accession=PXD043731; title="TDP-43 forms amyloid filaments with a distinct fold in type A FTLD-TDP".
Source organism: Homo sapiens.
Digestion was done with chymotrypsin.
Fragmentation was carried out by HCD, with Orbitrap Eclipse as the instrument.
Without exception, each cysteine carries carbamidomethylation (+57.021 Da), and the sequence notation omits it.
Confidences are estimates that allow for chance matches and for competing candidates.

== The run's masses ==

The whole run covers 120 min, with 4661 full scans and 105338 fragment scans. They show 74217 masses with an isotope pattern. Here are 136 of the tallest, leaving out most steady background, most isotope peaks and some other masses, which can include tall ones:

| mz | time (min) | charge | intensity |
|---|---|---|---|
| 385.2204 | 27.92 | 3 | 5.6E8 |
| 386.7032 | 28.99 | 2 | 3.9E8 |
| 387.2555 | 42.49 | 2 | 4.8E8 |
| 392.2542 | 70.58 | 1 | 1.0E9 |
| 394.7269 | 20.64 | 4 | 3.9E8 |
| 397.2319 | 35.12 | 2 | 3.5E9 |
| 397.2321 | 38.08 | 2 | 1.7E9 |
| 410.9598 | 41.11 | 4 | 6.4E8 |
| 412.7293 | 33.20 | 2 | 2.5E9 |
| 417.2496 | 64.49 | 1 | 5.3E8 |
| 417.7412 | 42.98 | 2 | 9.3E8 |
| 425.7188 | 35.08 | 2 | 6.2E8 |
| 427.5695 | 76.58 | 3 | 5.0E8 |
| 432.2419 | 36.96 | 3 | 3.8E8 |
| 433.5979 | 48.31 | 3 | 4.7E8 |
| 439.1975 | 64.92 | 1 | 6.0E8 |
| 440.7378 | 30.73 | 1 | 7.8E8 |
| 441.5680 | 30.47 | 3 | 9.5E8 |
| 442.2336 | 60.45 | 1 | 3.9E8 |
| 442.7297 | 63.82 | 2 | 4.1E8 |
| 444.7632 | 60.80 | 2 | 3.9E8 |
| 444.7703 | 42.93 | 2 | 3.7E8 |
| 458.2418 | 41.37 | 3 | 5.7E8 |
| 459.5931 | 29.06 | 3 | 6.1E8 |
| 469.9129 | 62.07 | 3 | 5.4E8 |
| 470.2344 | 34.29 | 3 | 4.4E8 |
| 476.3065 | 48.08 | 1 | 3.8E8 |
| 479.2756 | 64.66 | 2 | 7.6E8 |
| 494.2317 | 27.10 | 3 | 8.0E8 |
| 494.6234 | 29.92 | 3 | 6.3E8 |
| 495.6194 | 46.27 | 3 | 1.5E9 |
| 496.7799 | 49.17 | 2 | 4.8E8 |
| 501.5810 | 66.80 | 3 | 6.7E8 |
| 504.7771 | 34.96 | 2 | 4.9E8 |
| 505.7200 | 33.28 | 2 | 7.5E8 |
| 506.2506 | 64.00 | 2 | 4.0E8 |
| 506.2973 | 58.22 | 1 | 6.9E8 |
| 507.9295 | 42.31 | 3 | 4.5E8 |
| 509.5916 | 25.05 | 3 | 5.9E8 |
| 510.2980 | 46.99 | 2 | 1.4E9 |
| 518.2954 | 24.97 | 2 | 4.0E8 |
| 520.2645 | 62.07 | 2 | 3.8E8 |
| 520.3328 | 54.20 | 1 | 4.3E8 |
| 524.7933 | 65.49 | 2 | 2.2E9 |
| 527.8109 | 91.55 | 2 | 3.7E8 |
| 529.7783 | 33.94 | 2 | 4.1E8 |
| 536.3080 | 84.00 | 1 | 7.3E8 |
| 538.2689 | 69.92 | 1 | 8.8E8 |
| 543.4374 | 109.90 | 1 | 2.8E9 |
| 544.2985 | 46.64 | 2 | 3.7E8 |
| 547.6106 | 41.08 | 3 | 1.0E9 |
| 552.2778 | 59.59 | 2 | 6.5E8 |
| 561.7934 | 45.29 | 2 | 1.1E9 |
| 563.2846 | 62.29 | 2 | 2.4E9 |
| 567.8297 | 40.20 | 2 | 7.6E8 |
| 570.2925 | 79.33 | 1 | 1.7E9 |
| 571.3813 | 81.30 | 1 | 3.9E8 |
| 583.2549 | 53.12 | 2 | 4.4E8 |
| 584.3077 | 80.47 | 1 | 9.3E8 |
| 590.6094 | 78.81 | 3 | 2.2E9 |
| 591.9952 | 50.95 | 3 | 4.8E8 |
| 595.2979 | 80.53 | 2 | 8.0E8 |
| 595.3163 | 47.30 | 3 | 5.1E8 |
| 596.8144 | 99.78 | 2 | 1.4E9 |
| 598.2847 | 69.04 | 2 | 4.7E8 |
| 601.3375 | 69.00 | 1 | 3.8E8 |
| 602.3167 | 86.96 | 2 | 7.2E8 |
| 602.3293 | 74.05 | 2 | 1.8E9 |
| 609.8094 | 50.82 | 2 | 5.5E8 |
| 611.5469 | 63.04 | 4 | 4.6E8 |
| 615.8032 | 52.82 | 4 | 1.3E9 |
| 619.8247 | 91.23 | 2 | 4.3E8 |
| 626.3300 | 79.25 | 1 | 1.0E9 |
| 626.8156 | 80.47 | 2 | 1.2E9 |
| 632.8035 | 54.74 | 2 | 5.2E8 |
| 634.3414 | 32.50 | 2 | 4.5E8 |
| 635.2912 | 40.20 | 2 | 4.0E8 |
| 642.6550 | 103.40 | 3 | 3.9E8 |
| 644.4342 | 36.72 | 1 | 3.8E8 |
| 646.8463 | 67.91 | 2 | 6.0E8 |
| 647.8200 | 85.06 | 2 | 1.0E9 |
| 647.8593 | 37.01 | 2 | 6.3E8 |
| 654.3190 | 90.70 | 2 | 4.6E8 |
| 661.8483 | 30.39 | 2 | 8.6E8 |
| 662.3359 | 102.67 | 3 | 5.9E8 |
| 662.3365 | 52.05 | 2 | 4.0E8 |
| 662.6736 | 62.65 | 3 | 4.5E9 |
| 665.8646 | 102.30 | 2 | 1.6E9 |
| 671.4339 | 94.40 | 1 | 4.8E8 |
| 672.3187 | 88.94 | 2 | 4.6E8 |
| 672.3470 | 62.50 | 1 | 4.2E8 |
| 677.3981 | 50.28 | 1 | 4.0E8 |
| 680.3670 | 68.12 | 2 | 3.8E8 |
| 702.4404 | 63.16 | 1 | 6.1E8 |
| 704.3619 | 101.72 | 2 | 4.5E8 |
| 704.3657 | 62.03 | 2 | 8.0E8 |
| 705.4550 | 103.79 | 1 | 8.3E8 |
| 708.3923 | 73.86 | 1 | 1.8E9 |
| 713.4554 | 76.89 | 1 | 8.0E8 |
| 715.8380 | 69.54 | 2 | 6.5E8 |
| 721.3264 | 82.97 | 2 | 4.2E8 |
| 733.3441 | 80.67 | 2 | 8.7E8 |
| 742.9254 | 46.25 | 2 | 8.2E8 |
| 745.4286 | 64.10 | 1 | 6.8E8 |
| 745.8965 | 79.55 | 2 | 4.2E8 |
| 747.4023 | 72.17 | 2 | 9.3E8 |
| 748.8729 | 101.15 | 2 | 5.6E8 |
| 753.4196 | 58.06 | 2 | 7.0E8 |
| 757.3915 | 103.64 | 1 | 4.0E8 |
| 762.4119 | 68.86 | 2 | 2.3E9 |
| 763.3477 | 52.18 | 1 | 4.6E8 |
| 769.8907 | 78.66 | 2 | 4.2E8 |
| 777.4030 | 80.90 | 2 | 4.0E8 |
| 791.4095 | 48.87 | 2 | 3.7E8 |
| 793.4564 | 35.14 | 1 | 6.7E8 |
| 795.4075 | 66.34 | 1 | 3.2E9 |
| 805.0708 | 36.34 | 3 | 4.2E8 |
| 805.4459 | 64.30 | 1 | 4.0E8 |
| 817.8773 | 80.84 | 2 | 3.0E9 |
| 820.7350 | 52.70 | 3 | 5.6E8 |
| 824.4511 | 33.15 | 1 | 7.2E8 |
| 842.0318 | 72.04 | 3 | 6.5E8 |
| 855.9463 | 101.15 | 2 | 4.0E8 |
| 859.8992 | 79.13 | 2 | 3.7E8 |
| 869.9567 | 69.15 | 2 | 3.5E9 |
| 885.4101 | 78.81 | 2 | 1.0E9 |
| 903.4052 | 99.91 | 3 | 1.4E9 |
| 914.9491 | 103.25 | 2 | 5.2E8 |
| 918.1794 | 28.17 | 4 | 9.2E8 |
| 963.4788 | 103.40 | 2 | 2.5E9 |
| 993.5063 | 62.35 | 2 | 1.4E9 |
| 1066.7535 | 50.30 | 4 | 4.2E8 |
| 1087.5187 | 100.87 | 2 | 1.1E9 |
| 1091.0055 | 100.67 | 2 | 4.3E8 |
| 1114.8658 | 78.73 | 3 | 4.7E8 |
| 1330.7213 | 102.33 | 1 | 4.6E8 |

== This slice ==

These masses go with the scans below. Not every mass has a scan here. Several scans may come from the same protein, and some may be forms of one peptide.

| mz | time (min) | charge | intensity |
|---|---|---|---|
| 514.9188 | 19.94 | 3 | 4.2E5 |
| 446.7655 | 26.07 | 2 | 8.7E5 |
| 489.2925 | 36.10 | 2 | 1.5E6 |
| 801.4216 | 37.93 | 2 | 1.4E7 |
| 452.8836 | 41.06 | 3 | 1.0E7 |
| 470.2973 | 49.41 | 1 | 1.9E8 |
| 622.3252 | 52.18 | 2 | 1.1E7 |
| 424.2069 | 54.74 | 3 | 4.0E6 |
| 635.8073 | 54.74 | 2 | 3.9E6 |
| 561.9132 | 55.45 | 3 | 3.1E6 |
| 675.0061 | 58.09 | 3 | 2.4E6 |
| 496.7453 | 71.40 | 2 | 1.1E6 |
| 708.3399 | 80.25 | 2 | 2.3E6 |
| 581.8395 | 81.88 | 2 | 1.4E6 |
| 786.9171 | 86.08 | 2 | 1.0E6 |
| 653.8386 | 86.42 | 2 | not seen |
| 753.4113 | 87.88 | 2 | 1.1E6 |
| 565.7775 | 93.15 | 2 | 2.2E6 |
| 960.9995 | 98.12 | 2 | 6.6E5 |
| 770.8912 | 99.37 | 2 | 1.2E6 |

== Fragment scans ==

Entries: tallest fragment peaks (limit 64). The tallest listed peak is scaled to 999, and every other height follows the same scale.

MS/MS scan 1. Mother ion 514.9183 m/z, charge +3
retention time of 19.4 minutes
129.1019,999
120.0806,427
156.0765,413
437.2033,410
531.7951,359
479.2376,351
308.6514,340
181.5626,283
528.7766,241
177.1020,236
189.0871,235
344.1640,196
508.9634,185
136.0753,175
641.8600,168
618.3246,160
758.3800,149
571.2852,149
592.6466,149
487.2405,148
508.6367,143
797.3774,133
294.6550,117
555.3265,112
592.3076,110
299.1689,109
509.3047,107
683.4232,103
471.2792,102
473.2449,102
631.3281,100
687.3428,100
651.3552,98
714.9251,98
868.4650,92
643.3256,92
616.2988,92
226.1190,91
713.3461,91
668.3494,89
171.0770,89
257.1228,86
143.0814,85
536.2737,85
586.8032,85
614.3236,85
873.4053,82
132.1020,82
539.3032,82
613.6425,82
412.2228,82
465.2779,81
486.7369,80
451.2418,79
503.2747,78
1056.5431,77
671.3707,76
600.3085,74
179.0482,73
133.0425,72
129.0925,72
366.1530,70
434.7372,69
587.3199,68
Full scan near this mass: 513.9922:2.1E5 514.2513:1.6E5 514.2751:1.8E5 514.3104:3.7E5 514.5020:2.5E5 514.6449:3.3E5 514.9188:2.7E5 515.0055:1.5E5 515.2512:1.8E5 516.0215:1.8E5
Best candidate: HNNIHAADVVQSTH
Chance of being right: 99%
Peak annotations: 156.0765 -> y1 | 257.1228 -> y2 | 308.6514 -> b5^2 | 344.1640 -> b6^2 | 366.1530 -> b3 | 437.2033 -> b8^2 | 451.2418 -> a4 | 479.2376 -> b4 | 486.7369 -> b9^2 | 536.2737 -> b10^2 | 571.2852 -> y5 | 600.3085 -> b11^2 | 616.2988 -> b5 | 687.3428 -> b6 | 758.3800 -> b7 | 873.4053 -> b8

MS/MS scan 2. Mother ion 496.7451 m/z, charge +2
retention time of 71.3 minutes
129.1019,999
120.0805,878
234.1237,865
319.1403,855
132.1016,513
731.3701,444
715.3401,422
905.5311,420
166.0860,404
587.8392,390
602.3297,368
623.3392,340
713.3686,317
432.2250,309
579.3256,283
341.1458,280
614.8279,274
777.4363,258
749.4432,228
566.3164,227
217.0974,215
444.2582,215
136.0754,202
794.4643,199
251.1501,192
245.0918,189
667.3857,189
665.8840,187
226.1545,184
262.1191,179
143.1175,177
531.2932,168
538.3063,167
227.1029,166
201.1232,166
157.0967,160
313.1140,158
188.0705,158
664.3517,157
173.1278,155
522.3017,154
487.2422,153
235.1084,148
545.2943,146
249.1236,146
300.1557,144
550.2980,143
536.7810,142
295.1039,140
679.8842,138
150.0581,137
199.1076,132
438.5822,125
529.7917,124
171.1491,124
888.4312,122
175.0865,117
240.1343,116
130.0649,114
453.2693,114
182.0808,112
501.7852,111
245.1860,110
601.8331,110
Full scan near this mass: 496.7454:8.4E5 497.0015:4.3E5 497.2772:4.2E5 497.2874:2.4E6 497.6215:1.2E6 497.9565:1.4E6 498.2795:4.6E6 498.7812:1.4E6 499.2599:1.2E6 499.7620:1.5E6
Best candidate: NFEAVLHY
Chance of being right: 99%
Peak annotations: 120.0805 -> imm F | 136.0754 -> imm Y | 182.0808 -> y1 | 234.1237 -> a2 | 245.0918 -> b2-NH3 | 262.1191 -> b2 | 300.1557 -> int. EAV | 319.1403 -> y2 | 432.2250 -> y3 | 531.2932 -> y4 | 602.3297 -> y5 | 713.3686 -> y6-H2O | 731.3701 -> y6

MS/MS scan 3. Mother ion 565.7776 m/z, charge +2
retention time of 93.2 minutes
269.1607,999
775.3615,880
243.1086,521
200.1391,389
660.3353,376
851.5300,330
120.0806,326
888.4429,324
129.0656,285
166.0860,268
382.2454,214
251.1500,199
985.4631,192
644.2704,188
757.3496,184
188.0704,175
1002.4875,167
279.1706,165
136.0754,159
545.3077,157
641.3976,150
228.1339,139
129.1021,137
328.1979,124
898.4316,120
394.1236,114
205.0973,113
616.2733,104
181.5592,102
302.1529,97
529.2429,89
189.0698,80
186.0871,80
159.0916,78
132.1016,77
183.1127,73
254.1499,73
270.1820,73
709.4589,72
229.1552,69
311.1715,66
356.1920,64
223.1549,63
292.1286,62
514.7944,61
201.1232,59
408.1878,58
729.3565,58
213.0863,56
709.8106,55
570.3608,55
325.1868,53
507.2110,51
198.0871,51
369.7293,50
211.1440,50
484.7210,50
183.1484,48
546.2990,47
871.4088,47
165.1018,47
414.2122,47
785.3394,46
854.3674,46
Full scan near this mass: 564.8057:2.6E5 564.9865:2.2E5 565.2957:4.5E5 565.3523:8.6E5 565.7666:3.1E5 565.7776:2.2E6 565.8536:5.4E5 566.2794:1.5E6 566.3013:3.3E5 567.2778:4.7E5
Best candidate: GANLDDYLHL
Chance of being right: 99%
Peak annotations: 129.0656 -> b2 | 132.1016 -> y1 | 136.0754 -> imm Y | 186.0871 -> int. AN | 200.1391 -> int. NL-CO | 228.1339 -> int. NL | 243.1086 -> b3 | 251.1500 -> y2-H2O | 269.1607 -> y2 | 328.1979 -> a4 | 356.1920 -> b4 | 382.2454 -> y3 | 394.1236 -> int. DDY | 414.2122 -> int. YLH | 507.2110 -> int. LDDY | 529.2429 -> int. DYLH | 545.3077 -> y4 | 660.3353 -> y5 | 757.3496 -> y6-H2O | 775.3615 -> y6 | 888.4429 -> y7 | 985.4631 -> y8-NH3 | 1002.4875 -> y8

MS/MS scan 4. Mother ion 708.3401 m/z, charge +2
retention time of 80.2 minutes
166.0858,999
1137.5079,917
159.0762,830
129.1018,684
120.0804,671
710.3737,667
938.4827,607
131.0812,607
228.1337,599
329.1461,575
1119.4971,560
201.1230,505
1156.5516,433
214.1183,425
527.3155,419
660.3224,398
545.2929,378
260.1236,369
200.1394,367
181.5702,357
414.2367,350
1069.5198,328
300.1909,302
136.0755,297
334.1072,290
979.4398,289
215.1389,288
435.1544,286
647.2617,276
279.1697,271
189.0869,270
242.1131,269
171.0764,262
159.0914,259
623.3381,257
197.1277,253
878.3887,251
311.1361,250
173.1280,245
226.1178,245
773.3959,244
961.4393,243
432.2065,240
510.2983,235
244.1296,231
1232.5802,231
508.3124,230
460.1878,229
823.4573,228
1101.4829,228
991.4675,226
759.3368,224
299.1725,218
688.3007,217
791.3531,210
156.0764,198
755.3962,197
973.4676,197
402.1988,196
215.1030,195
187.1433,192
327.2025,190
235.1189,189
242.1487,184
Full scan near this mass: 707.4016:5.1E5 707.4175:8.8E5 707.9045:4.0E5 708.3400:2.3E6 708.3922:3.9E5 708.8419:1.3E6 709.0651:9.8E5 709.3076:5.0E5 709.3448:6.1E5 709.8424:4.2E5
Best candidate: SATSMDLSDKTLF
Chance of being right: 99%
Peak annotations: 120.0804 -> imm F | 131.0812 -> a2 | 159.0762 -> b2 | 166.0858 -> y1 | 171.0764 -> int. TS-H2O | 173.1280 -> int. LS-CO | 187.1433 -> int. TL-CO | 189.0869 -> int. TS | 197.1277 -> int. TL-H2O | 201.1230 -> int. LS | 215.1389 -> int. TL | 242.1131 -> b3-H2O | 244.1296 -> int. DK | 260.1236 -> b3 | 279.1697 -> y2 | 329.1461 -> b4-H2O | 334.1072 -> int. SMD | 432.2065 -> int. SDKT | 435.1544 -> int. TSMD | 460.1878 -> b5-H2O | 508.3124 -> y4 | 623.3381 -> y5 | 688.3007 -> b7-H2O | 710.3737 -> y6 | 823.4573 -> y7 | 938.4827 -> y8 | 1069.5198 -> y9 | 1119.4971 -> b11-H2O | 1137.5079 -> b11 | 1156.5516 -> y10 | 1232.5802 -> b12-H2O

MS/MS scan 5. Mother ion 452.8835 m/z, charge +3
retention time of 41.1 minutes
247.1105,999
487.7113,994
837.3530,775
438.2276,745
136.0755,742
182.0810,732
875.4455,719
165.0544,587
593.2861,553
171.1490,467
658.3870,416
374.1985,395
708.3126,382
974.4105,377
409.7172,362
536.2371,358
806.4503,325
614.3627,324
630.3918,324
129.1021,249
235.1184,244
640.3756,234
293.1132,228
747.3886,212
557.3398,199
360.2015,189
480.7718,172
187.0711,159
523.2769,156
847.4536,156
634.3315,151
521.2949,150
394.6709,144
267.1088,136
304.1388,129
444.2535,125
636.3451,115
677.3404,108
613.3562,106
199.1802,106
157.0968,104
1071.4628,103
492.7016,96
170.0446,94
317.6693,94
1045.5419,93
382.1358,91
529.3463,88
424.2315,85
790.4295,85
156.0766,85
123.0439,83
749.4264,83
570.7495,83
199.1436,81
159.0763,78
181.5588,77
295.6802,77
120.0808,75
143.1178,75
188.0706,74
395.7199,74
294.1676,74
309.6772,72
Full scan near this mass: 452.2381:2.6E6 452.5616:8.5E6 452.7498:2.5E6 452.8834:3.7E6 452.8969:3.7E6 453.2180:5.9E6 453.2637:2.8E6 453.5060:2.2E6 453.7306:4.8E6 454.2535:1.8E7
Best candidate: VVSPHEDMRTW
Chance of being right: 99%
Peak annotations: 171.1490 -> a2 | 199.1436 -> b2 | 382.1358 -> int. HED | 487.7113 -> y7^2 | 536.2371 -> y8^2 | 570.7495 -> y9-H2O^2 | 593.2861 -> y4 | 708.3126 -> y5 | 837.3530 -> y6 | 974.4105 -> y7 | 1071.4628 -> y8

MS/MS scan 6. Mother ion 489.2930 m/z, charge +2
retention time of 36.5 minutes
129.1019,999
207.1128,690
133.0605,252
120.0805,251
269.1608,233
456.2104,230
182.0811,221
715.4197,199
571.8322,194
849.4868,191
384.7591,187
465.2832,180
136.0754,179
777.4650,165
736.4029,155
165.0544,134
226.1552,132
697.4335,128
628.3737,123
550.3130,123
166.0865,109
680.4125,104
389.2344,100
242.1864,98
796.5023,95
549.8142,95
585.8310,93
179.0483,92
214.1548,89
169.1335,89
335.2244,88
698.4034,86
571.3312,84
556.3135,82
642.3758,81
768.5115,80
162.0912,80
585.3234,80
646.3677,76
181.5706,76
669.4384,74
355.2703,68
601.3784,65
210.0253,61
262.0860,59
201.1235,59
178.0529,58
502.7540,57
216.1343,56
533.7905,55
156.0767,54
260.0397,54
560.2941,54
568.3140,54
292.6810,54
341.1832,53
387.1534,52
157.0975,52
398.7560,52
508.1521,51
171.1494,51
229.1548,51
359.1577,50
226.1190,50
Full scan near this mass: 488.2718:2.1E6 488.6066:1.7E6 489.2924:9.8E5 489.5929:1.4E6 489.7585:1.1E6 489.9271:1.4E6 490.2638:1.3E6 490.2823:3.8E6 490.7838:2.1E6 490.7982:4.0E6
Best candidate: KLARDLVY
Chance of being right: 90%
Peak annotations: 136.0754 -> imm Y | 182.0811 -> y1 | 242.1864 -> b2 | 292.6810 -> b5^2 | 398.7560 -> b7^2 | 669.4384 -> a6 | 680.4125 -> b6-NH3 | 697.4335 -> b6 | 736.4029 -> y6 | 768.5115 -> a7 | 796.5023 -> b7 | 849.4868 -> y7

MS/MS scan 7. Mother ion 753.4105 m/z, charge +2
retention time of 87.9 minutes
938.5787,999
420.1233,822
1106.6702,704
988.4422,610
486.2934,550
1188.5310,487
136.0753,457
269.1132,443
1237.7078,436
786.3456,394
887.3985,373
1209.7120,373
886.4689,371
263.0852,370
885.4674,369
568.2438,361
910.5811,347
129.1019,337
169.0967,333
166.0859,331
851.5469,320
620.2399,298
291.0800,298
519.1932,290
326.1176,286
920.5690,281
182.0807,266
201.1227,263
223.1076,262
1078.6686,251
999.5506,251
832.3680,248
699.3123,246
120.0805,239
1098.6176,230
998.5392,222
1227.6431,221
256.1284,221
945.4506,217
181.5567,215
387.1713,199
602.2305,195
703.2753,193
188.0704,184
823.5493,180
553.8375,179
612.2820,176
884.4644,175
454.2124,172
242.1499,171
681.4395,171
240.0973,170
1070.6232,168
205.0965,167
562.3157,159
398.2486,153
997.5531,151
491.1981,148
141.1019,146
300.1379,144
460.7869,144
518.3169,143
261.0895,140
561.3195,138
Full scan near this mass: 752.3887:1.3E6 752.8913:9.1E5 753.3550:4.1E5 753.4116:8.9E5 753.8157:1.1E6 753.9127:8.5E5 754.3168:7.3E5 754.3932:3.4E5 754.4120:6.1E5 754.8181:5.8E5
Best candidate: LQRIGIGLSPAMSY
Chance of being right: 99%
Peak annotations: 136.0753 -> imm Y | 182.0807 -> y1 | 242.1499 -> b2 | 256.1284 -> int. SPA | 269.1132 -> y2 | 300.1379 -> int. PAM | 387.1713 -> int. SPAM | 398.2486 -> b3 | 460.7869 -> b9-H2O^2 | 518.3169 -> b10^2 | 553.8375 -> b11^2 | 568.2438 -> y5 | 681.4395 -> b6 | 823.5493 -> a8 | 851.5469 -> b8 | 910.5811 -> a9 | 920.5690 -> b9-H2O | 938.5787 -> b9 | 1078.6686 -> a11 | 1106.6702 -> b11 | 1209.7120 -> a12 | 1237.7078 -> b12

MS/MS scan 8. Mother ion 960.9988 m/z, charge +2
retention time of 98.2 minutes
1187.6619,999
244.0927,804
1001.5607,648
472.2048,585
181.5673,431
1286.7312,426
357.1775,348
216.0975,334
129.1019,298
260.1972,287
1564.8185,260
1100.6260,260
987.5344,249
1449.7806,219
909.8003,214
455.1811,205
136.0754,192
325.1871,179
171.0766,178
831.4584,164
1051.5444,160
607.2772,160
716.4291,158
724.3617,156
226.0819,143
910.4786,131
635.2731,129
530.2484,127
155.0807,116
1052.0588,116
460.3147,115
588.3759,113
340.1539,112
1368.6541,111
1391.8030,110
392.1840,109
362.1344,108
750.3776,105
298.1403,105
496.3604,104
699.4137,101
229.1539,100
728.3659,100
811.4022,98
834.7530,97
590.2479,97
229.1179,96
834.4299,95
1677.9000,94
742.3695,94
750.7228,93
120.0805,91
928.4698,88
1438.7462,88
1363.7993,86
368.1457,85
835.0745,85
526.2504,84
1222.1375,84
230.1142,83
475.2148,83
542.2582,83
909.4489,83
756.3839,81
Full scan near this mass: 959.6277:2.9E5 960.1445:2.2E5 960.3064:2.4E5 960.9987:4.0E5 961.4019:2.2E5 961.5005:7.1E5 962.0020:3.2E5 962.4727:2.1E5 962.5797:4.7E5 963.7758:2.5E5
Best candidate: NELDYVSVGLDQQTVKL
Chance of being right: 99%
Peak annotations: 136.0754 -> imm Y | 216.0975 -> a2 | 226.0819 -> b2-H2O | 229.1179 -> int. LD | 230.1142 -> int. QT | 244.0927 -> b2 | 260.1972 -> y2 | 340.1539 -> b3-NH3 | 357.1775 -> b3 | 392.1840 -> int. LDY | 455.1811 -> b4-NH3 | 460.3147 -> y4 | 472.2048 -> b4 | 588.3759 -> y5 | 635.2731 -> b5 | 716.4291 -> y6 | 831.4584 -> y7 | 1001.5607 -> y9 | 1100.6260 -> y10 | 1187.6619 -> y11 | 1286.7312 -> y12 | 1449.7806 -> y13 | 1564.8185 -> y14 | 1677.9000 -> y15

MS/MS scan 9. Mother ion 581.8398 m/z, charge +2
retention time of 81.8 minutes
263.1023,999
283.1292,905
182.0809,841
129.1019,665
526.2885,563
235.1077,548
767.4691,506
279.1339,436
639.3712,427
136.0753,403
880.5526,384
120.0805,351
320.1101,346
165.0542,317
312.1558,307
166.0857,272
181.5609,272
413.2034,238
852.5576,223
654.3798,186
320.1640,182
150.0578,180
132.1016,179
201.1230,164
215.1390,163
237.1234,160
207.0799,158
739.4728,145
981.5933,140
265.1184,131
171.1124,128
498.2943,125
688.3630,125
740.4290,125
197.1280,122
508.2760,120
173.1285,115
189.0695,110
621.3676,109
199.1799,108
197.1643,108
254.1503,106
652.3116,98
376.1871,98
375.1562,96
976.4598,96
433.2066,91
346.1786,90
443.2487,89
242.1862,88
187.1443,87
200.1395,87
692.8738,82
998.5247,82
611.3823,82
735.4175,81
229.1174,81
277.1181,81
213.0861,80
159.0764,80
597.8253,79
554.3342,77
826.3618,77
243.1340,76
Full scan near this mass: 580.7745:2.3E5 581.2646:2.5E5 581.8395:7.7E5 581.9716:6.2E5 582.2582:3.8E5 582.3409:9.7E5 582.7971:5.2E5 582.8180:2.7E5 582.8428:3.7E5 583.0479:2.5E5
Best candidate: KIPVDTLITY
Chance of being right: 99%
Peak annotations: 136.0753 -> imm Y | 182.0809 -> y1 | 242.1862 -> b2 | 265.1184 -> y2-H2O | 283.1292 -> y2 | 312.1558 -> int. PVD | 413.2034 -> int. PVDT | 443.2487 -> int. DTLI | 526.2885 -> int. PVDTL | 639.3712 -> int. PVDTLI | 654.3798 -> b6 | 739.4728 -> a7 | 767.4691 -> b7 | 852.5576 -> a8 | 880.5526 -> b8 | 981.5933 -> b9

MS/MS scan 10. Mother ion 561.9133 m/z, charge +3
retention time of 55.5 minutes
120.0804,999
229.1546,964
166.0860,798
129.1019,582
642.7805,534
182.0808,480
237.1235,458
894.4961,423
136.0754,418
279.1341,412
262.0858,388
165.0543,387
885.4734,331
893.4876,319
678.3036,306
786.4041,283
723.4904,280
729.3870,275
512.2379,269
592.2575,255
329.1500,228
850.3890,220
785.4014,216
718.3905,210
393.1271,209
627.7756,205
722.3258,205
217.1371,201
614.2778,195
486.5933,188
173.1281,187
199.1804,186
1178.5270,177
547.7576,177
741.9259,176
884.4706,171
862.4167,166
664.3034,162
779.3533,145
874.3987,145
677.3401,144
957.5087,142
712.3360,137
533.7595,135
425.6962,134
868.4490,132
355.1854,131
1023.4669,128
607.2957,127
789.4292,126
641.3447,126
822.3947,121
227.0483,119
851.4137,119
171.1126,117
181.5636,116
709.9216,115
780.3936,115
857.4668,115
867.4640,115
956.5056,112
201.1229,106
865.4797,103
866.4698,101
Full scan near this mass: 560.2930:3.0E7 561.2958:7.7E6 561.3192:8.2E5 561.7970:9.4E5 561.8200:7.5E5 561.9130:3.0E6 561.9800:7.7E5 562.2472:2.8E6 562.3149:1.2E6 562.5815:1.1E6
Best candidate: TCMIPRDTHDGAFY
Chance of being right: 99%
Peak annotations: 120.0804 -> imm F | 136.0754 -> imm Y | 182.0808 -> y1 | 262.0858 -> b2 | 329.1500 -> y2 | 393.1271 -> b3 | 547.7576 -> b9-H2O^2 | 607.2957 -> int. PRDTH | 614.2778 -> b10^2 | 642.7805 -> b11^2 | 678.3036 -> b12^2 | 722.3258 -> int. PRDTHD | 874.3987 -> b7 | 1178.5270 -> y10

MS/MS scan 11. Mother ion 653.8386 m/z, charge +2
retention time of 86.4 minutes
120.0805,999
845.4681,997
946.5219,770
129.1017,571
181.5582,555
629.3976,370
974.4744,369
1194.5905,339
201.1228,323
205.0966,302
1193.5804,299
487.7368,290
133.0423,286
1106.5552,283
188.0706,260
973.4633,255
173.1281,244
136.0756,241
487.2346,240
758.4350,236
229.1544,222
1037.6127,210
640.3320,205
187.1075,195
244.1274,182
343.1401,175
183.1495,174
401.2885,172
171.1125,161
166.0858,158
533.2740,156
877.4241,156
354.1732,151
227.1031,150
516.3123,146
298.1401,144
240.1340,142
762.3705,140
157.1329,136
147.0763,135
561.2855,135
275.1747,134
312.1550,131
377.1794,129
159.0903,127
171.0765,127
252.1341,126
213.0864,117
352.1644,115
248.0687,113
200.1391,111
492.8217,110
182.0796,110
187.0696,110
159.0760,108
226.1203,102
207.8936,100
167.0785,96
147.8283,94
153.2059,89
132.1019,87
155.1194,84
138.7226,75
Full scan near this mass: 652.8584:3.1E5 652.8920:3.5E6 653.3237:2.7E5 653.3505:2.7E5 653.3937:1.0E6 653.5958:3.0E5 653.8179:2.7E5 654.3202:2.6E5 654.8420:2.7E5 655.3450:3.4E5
Best candidate: LSCTSELDRLL
Chance of being right: 99%
Peak annotations: 132.1019 -> y1 | 133.0423 -> imm C(cam) | 173.1281 -> a2 | 201.1228 -> b2 | 343.1401 -> b3-H2O | 401.2885 -> y3 | 516.3123 -> y4 | 629.3976 -> y5 | 758.4350 -> y6 | 845.4681 -> y7 | 946.5219 -> y8 | 1106.5552 -> y9 | 1193.5804 -> y10 | 1194.5905 -> y10 isotope

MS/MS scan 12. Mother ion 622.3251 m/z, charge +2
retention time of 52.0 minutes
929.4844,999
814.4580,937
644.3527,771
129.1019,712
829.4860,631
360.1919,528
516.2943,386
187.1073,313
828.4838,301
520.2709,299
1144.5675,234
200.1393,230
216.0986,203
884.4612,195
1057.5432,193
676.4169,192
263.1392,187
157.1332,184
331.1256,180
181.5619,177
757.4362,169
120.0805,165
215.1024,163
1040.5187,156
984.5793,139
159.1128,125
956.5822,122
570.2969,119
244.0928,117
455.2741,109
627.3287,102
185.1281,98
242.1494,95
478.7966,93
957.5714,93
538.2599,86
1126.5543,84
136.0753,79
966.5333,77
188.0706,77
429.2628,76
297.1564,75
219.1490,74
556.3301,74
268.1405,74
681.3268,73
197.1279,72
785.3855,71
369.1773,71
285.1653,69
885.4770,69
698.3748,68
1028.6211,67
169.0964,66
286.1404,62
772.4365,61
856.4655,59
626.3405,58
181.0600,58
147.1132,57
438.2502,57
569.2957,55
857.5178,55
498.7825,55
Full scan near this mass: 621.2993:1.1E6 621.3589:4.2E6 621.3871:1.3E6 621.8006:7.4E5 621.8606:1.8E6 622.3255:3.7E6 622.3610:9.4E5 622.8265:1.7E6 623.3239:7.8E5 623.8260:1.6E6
Best candidate: VSQDGIQRPPF
Chance of being right: 99%
Peak annotations: 120.0805 -> imm F | 159.1128 -> a2 | 169.0964 -> b2-H2O | 187.1073 -> b2 | 216.0986 -> int. SQ | 242.1494 -> int. IQ | 244.0928 -> int. QD | 263.1392 -> y2 | 285.1653 -> int. QR | 286.1404 -> int. DGI | 297.1564 -> b3-H2O | 331.1256 -> int. SQD | 360.1919 -> y3 | 455.2741 -> int. GIQR | 516.2943 -> y4 | 520.2709 -> y9-H2O^2 | 627.3287 -> y5-NH3 | 644.3527 -> y5 | 757.4362 -> y6 | 814.4580 -> y7 | 856.4655 -> a8 | 884.4612 -> b8 | 929.4844 -> y8 | 1040.5187 -> y9-NH3 | 1057.5432 -> y9 | 1126.5543 -> y10-H2O | 1144.5675 -> y10

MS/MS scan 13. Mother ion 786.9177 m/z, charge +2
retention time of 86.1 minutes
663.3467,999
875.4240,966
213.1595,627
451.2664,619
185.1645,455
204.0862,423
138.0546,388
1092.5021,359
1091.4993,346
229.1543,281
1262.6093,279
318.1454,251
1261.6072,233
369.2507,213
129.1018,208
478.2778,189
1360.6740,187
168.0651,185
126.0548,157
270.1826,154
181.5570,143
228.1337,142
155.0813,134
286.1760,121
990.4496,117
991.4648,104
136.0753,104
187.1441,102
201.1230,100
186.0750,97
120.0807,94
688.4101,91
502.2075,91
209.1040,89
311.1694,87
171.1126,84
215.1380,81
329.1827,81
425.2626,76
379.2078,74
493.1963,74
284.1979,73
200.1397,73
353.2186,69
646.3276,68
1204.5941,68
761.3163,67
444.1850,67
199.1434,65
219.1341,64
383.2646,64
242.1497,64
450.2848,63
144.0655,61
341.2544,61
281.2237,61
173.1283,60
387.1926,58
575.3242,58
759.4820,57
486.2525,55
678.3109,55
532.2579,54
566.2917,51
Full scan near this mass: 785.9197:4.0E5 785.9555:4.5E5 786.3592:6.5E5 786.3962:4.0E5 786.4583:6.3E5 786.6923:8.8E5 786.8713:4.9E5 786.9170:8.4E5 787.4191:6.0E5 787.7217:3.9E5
Best candidate: LVVGITDPDPDIRY
Chance of being right: 99%
Peak annotations: 136.0753 -> imm Y | 171.1126 -> int. GI | 185.1645 -> a2 | 187.1441 -> int. IT-CO | 199.1434 -> int. VV | 213.1595 -> b2 | 215.1380 -> int. IT | 270.1826 -> int. VGI | 341.2544 -> a4 | 369.2507 -> b4 | 451.2664 -> y3 | 566.2917 -> y4 | 663.3467 -> y5 | 875.4240 -> y7 | 990.4496 -> y8 | 1091.4993 -> y9 | 1092.5021 -> y9 isotope | 1204.5941 -> y10 | 1261.6072 -> y11 | 1262.6093 -> y11 isotope | 1360.6740 -> y12

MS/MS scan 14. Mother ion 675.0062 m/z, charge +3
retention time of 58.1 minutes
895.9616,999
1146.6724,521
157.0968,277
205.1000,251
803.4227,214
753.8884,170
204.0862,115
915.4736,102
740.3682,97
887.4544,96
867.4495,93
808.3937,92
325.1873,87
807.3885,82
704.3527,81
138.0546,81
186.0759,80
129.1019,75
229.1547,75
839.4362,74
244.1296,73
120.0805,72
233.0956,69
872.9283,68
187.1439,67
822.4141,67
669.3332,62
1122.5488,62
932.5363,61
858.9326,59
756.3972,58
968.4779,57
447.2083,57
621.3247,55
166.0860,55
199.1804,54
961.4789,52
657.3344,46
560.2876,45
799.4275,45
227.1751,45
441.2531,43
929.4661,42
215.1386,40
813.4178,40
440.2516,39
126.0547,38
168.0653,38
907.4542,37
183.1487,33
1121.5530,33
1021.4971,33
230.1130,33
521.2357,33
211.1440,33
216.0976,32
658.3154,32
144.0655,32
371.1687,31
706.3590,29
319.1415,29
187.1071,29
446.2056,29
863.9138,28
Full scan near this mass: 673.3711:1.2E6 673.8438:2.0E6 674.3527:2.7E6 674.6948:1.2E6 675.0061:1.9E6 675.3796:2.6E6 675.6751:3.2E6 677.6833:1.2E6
Best candidate: TMGQVVSREGQGRQETLF
Chance of being right: 99%
Peak annotations: 120.0805 -> imm F | 166.0860 -> y1 | 187.1071 -> int. VS | 187.1439 -> int. TL-CO | 205.1000 -> a2 | 215.1386 -> int. TL | 233.0956 -> b2 | 669.3332 -> prec-NH3^3 | 704.3527 -> y12^2 | 753.8884 -> y13^2 | 803.4227 -> y14^2 | 858.9326 -> y15-NH3^2 | 863.9138 -> b16-H2O^2 | 867.4495 -> y15^2 | 872.9283 -> b16^2 | 887.4544 -> y16-NH3^2 | 895.9616 -> y16^2 | 929.4661 -> b17^2 | 961.4789 -> y17^2

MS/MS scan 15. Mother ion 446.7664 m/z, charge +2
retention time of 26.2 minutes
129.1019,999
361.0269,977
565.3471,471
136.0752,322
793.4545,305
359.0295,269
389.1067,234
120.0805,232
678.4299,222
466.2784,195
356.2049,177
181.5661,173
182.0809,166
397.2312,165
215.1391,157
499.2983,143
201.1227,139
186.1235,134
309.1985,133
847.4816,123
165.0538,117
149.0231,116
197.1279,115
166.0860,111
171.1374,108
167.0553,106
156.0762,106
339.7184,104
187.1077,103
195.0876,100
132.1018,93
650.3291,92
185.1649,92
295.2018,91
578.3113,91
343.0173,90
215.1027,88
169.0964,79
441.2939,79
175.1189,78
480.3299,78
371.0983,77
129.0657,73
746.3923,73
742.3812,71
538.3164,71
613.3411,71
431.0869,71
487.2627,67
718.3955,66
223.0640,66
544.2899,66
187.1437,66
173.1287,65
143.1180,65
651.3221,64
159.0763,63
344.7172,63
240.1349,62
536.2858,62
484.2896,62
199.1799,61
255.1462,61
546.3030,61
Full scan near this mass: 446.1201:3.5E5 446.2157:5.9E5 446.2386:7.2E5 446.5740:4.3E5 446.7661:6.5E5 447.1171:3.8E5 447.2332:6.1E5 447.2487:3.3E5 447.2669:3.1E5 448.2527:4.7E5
Best candidate: VDIVKRY
Chance of being right: 85%
Next best: VDLVKRY (confidence 5%); VDIRKVY (confidence 5%)
Peak annotations, taking the likeliest candidate: 136.0752 -> imm Y | 182.0809 -> y1 | 187.1077 -> a2 | 215.1027 -> b2 | 339.7184 -> y5^2 | 397.2312 -> y6^2 | 466.2784 -> y3 | 565.3471 -> y4 | 678.4299 -> y5 | 793.4545 -> y6

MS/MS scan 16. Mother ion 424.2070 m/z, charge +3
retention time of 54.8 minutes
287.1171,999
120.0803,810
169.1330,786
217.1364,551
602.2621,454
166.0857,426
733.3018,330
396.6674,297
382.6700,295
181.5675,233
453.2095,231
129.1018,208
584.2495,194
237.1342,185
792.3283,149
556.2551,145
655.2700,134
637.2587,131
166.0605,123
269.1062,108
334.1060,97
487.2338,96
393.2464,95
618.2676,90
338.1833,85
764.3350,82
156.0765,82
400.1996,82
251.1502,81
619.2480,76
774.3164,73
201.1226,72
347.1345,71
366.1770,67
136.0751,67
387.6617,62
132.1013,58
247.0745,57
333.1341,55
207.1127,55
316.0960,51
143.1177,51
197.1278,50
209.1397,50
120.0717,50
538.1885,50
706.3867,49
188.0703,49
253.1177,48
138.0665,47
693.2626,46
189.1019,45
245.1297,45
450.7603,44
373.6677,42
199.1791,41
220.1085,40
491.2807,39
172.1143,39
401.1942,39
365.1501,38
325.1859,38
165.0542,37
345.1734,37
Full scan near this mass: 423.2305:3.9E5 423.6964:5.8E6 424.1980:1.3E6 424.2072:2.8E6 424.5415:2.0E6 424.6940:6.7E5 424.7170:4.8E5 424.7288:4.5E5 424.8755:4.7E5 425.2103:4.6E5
Best candidate: VHEDSSHIISF
Chance of being right: 99%
Peak annotations: 120.0803 -> imm F | 166.0857 -> y1 | 209.1397 -> a2 | 237.1342 -> b2 | 253.1177 -> y2 | 338.1833 -> a3 | 366.1770 -> b3 | 387.6617 -> b7-H2O^2 | 396.6674 -> b7^2 | 453.2095 -> b8^2 | 637.2587 -> b6-H2O | 655.2700 -> b6 | 764.3350 -> a7 | 774.3164 -> b7-H2O | 792.3283 -> b7

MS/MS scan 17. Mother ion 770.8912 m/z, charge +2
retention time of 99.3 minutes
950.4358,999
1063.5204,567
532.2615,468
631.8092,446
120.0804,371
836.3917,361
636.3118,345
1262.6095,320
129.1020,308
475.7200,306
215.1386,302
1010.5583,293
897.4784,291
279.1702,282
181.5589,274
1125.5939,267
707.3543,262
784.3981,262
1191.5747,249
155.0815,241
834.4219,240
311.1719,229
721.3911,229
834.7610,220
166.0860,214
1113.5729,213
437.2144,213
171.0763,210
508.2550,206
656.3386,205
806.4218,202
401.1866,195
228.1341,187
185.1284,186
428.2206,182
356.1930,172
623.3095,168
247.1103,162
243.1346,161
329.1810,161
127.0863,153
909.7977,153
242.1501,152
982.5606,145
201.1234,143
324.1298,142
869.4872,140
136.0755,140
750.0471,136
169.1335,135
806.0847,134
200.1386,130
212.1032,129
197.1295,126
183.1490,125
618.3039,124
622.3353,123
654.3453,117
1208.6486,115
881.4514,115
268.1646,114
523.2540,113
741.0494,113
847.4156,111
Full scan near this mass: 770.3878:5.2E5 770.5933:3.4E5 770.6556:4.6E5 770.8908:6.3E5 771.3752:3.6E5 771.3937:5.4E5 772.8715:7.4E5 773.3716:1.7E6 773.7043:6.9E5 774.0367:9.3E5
Best candidate: DAHLAQAENLQALF
Chance of being right: 99%
Peak annotations: 120.0804 -> imm F | 166.0860 -> y1 | 185.1284 -> int. LA | 200.1386 -> int. NL-CO | 228.1341 -> int. NL | 242.1501 -> int. LQ | 279.1702 -> y2 | 324.1298 -> b3 | 356.1930 -> int. NLQ | 437.2144 -> b4 | 475.7200 -> b9^2 | 508.2550 -> b5 | 523.2540 -> b10-H2O^2 | 532.2615 -> b10^2 | 618.3039 -> b6-H2O | 631.8092 -> b12^2 | 636.3118 -> b6 | 707.3543 -> b7 | 836.3917 -> b8 | 950.4358 -> b9 | 1063.5204 -> b10 | 1191.5747 -> b11 | 1262.6095 -> b12

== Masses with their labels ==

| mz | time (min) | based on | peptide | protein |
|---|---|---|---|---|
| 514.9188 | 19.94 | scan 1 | HNNIHAADVVQSTH | PDE4D |
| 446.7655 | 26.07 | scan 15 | VDIVKRY | GRM5 (or a close relative) |
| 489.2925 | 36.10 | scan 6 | KLARDLVY | SGSM1 |
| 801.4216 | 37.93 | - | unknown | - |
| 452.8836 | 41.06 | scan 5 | VVSPHEDMRTW | MTOR |
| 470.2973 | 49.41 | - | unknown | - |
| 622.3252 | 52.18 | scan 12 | VSQDGIQRPPF | SGSM1 |
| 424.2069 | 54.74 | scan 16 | VHEDSSHIISF | SGSM1 |
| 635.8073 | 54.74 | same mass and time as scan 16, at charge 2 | VHEDSSHIISF | SGSM1 |
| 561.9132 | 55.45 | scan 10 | TCMIPRDTHDGAFY | MTOR |
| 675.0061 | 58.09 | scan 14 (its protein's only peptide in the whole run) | TMGQVVSREGQGRQETLF | TNFSF13 (or a close relative) (rests on one peptide) |
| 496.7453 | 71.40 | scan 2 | NFEAVLHY | MTOR |
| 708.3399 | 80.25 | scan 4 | SATSMDLSDKTLF | GRM5 |
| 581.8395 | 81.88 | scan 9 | KIPVDTLITY | PDE4D |
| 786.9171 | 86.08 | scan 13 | LVVGITDPDPDIRY | MTOR |
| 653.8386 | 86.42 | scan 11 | LSCTSELDRLL | PLEKHM2 |
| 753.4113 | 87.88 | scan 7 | LQRIGIGLSPAMSY | GRM5 |
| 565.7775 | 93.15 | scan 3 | GANLDDYLHL | MTOR |
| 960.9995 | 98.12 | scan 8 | NELDYVSVGLDQQTVKL | PLEKHM2 |
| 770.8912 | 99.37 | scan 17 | DAHLAQAENLQALF | MTOR |

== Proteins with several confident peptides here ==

- Scans 1 and 9: 2 peptides of 3',5'-cyclic-AMP phosphodiesterase 4D (PDE4D, Q08499). These scans cover residues 438-447 and 462-475 of its 809 residues.
- Scans 2, 3, 5, 10, 13 and 17: 6 peptides of Serine/threonine-protein kinase mTOR (MTOR, P42345). These scans cover residues 660-673, 684-697, 1104-1113, 1533-1546, 1643-1653 and 1797-1804 of its 2549 residues.
- Scans 4, 7 and 15: 3 peptides of Metabotropic glutamate receptor 5 (GRM5, P41594). These scans cover residues 173-185, 203-209 and 646-659 of its 1212 residues. 1 of the peptides could also come from a close relative.
- Scans 6, 12 and 16: 3 peptides of Small G protein signaling modulator 1 (SGSM1, Q2NKQ1). These scans cover residues 35-45, 341-351 and 1132-1139 of its 1148 residues.
- Scans 8 and 11: 2 peptides of Pleckstrin homology domain-containing family M member 2 (PLEKHM2, Q8IWE5). These scans cover residues 656-672 and 952-962 of its 1019 residues.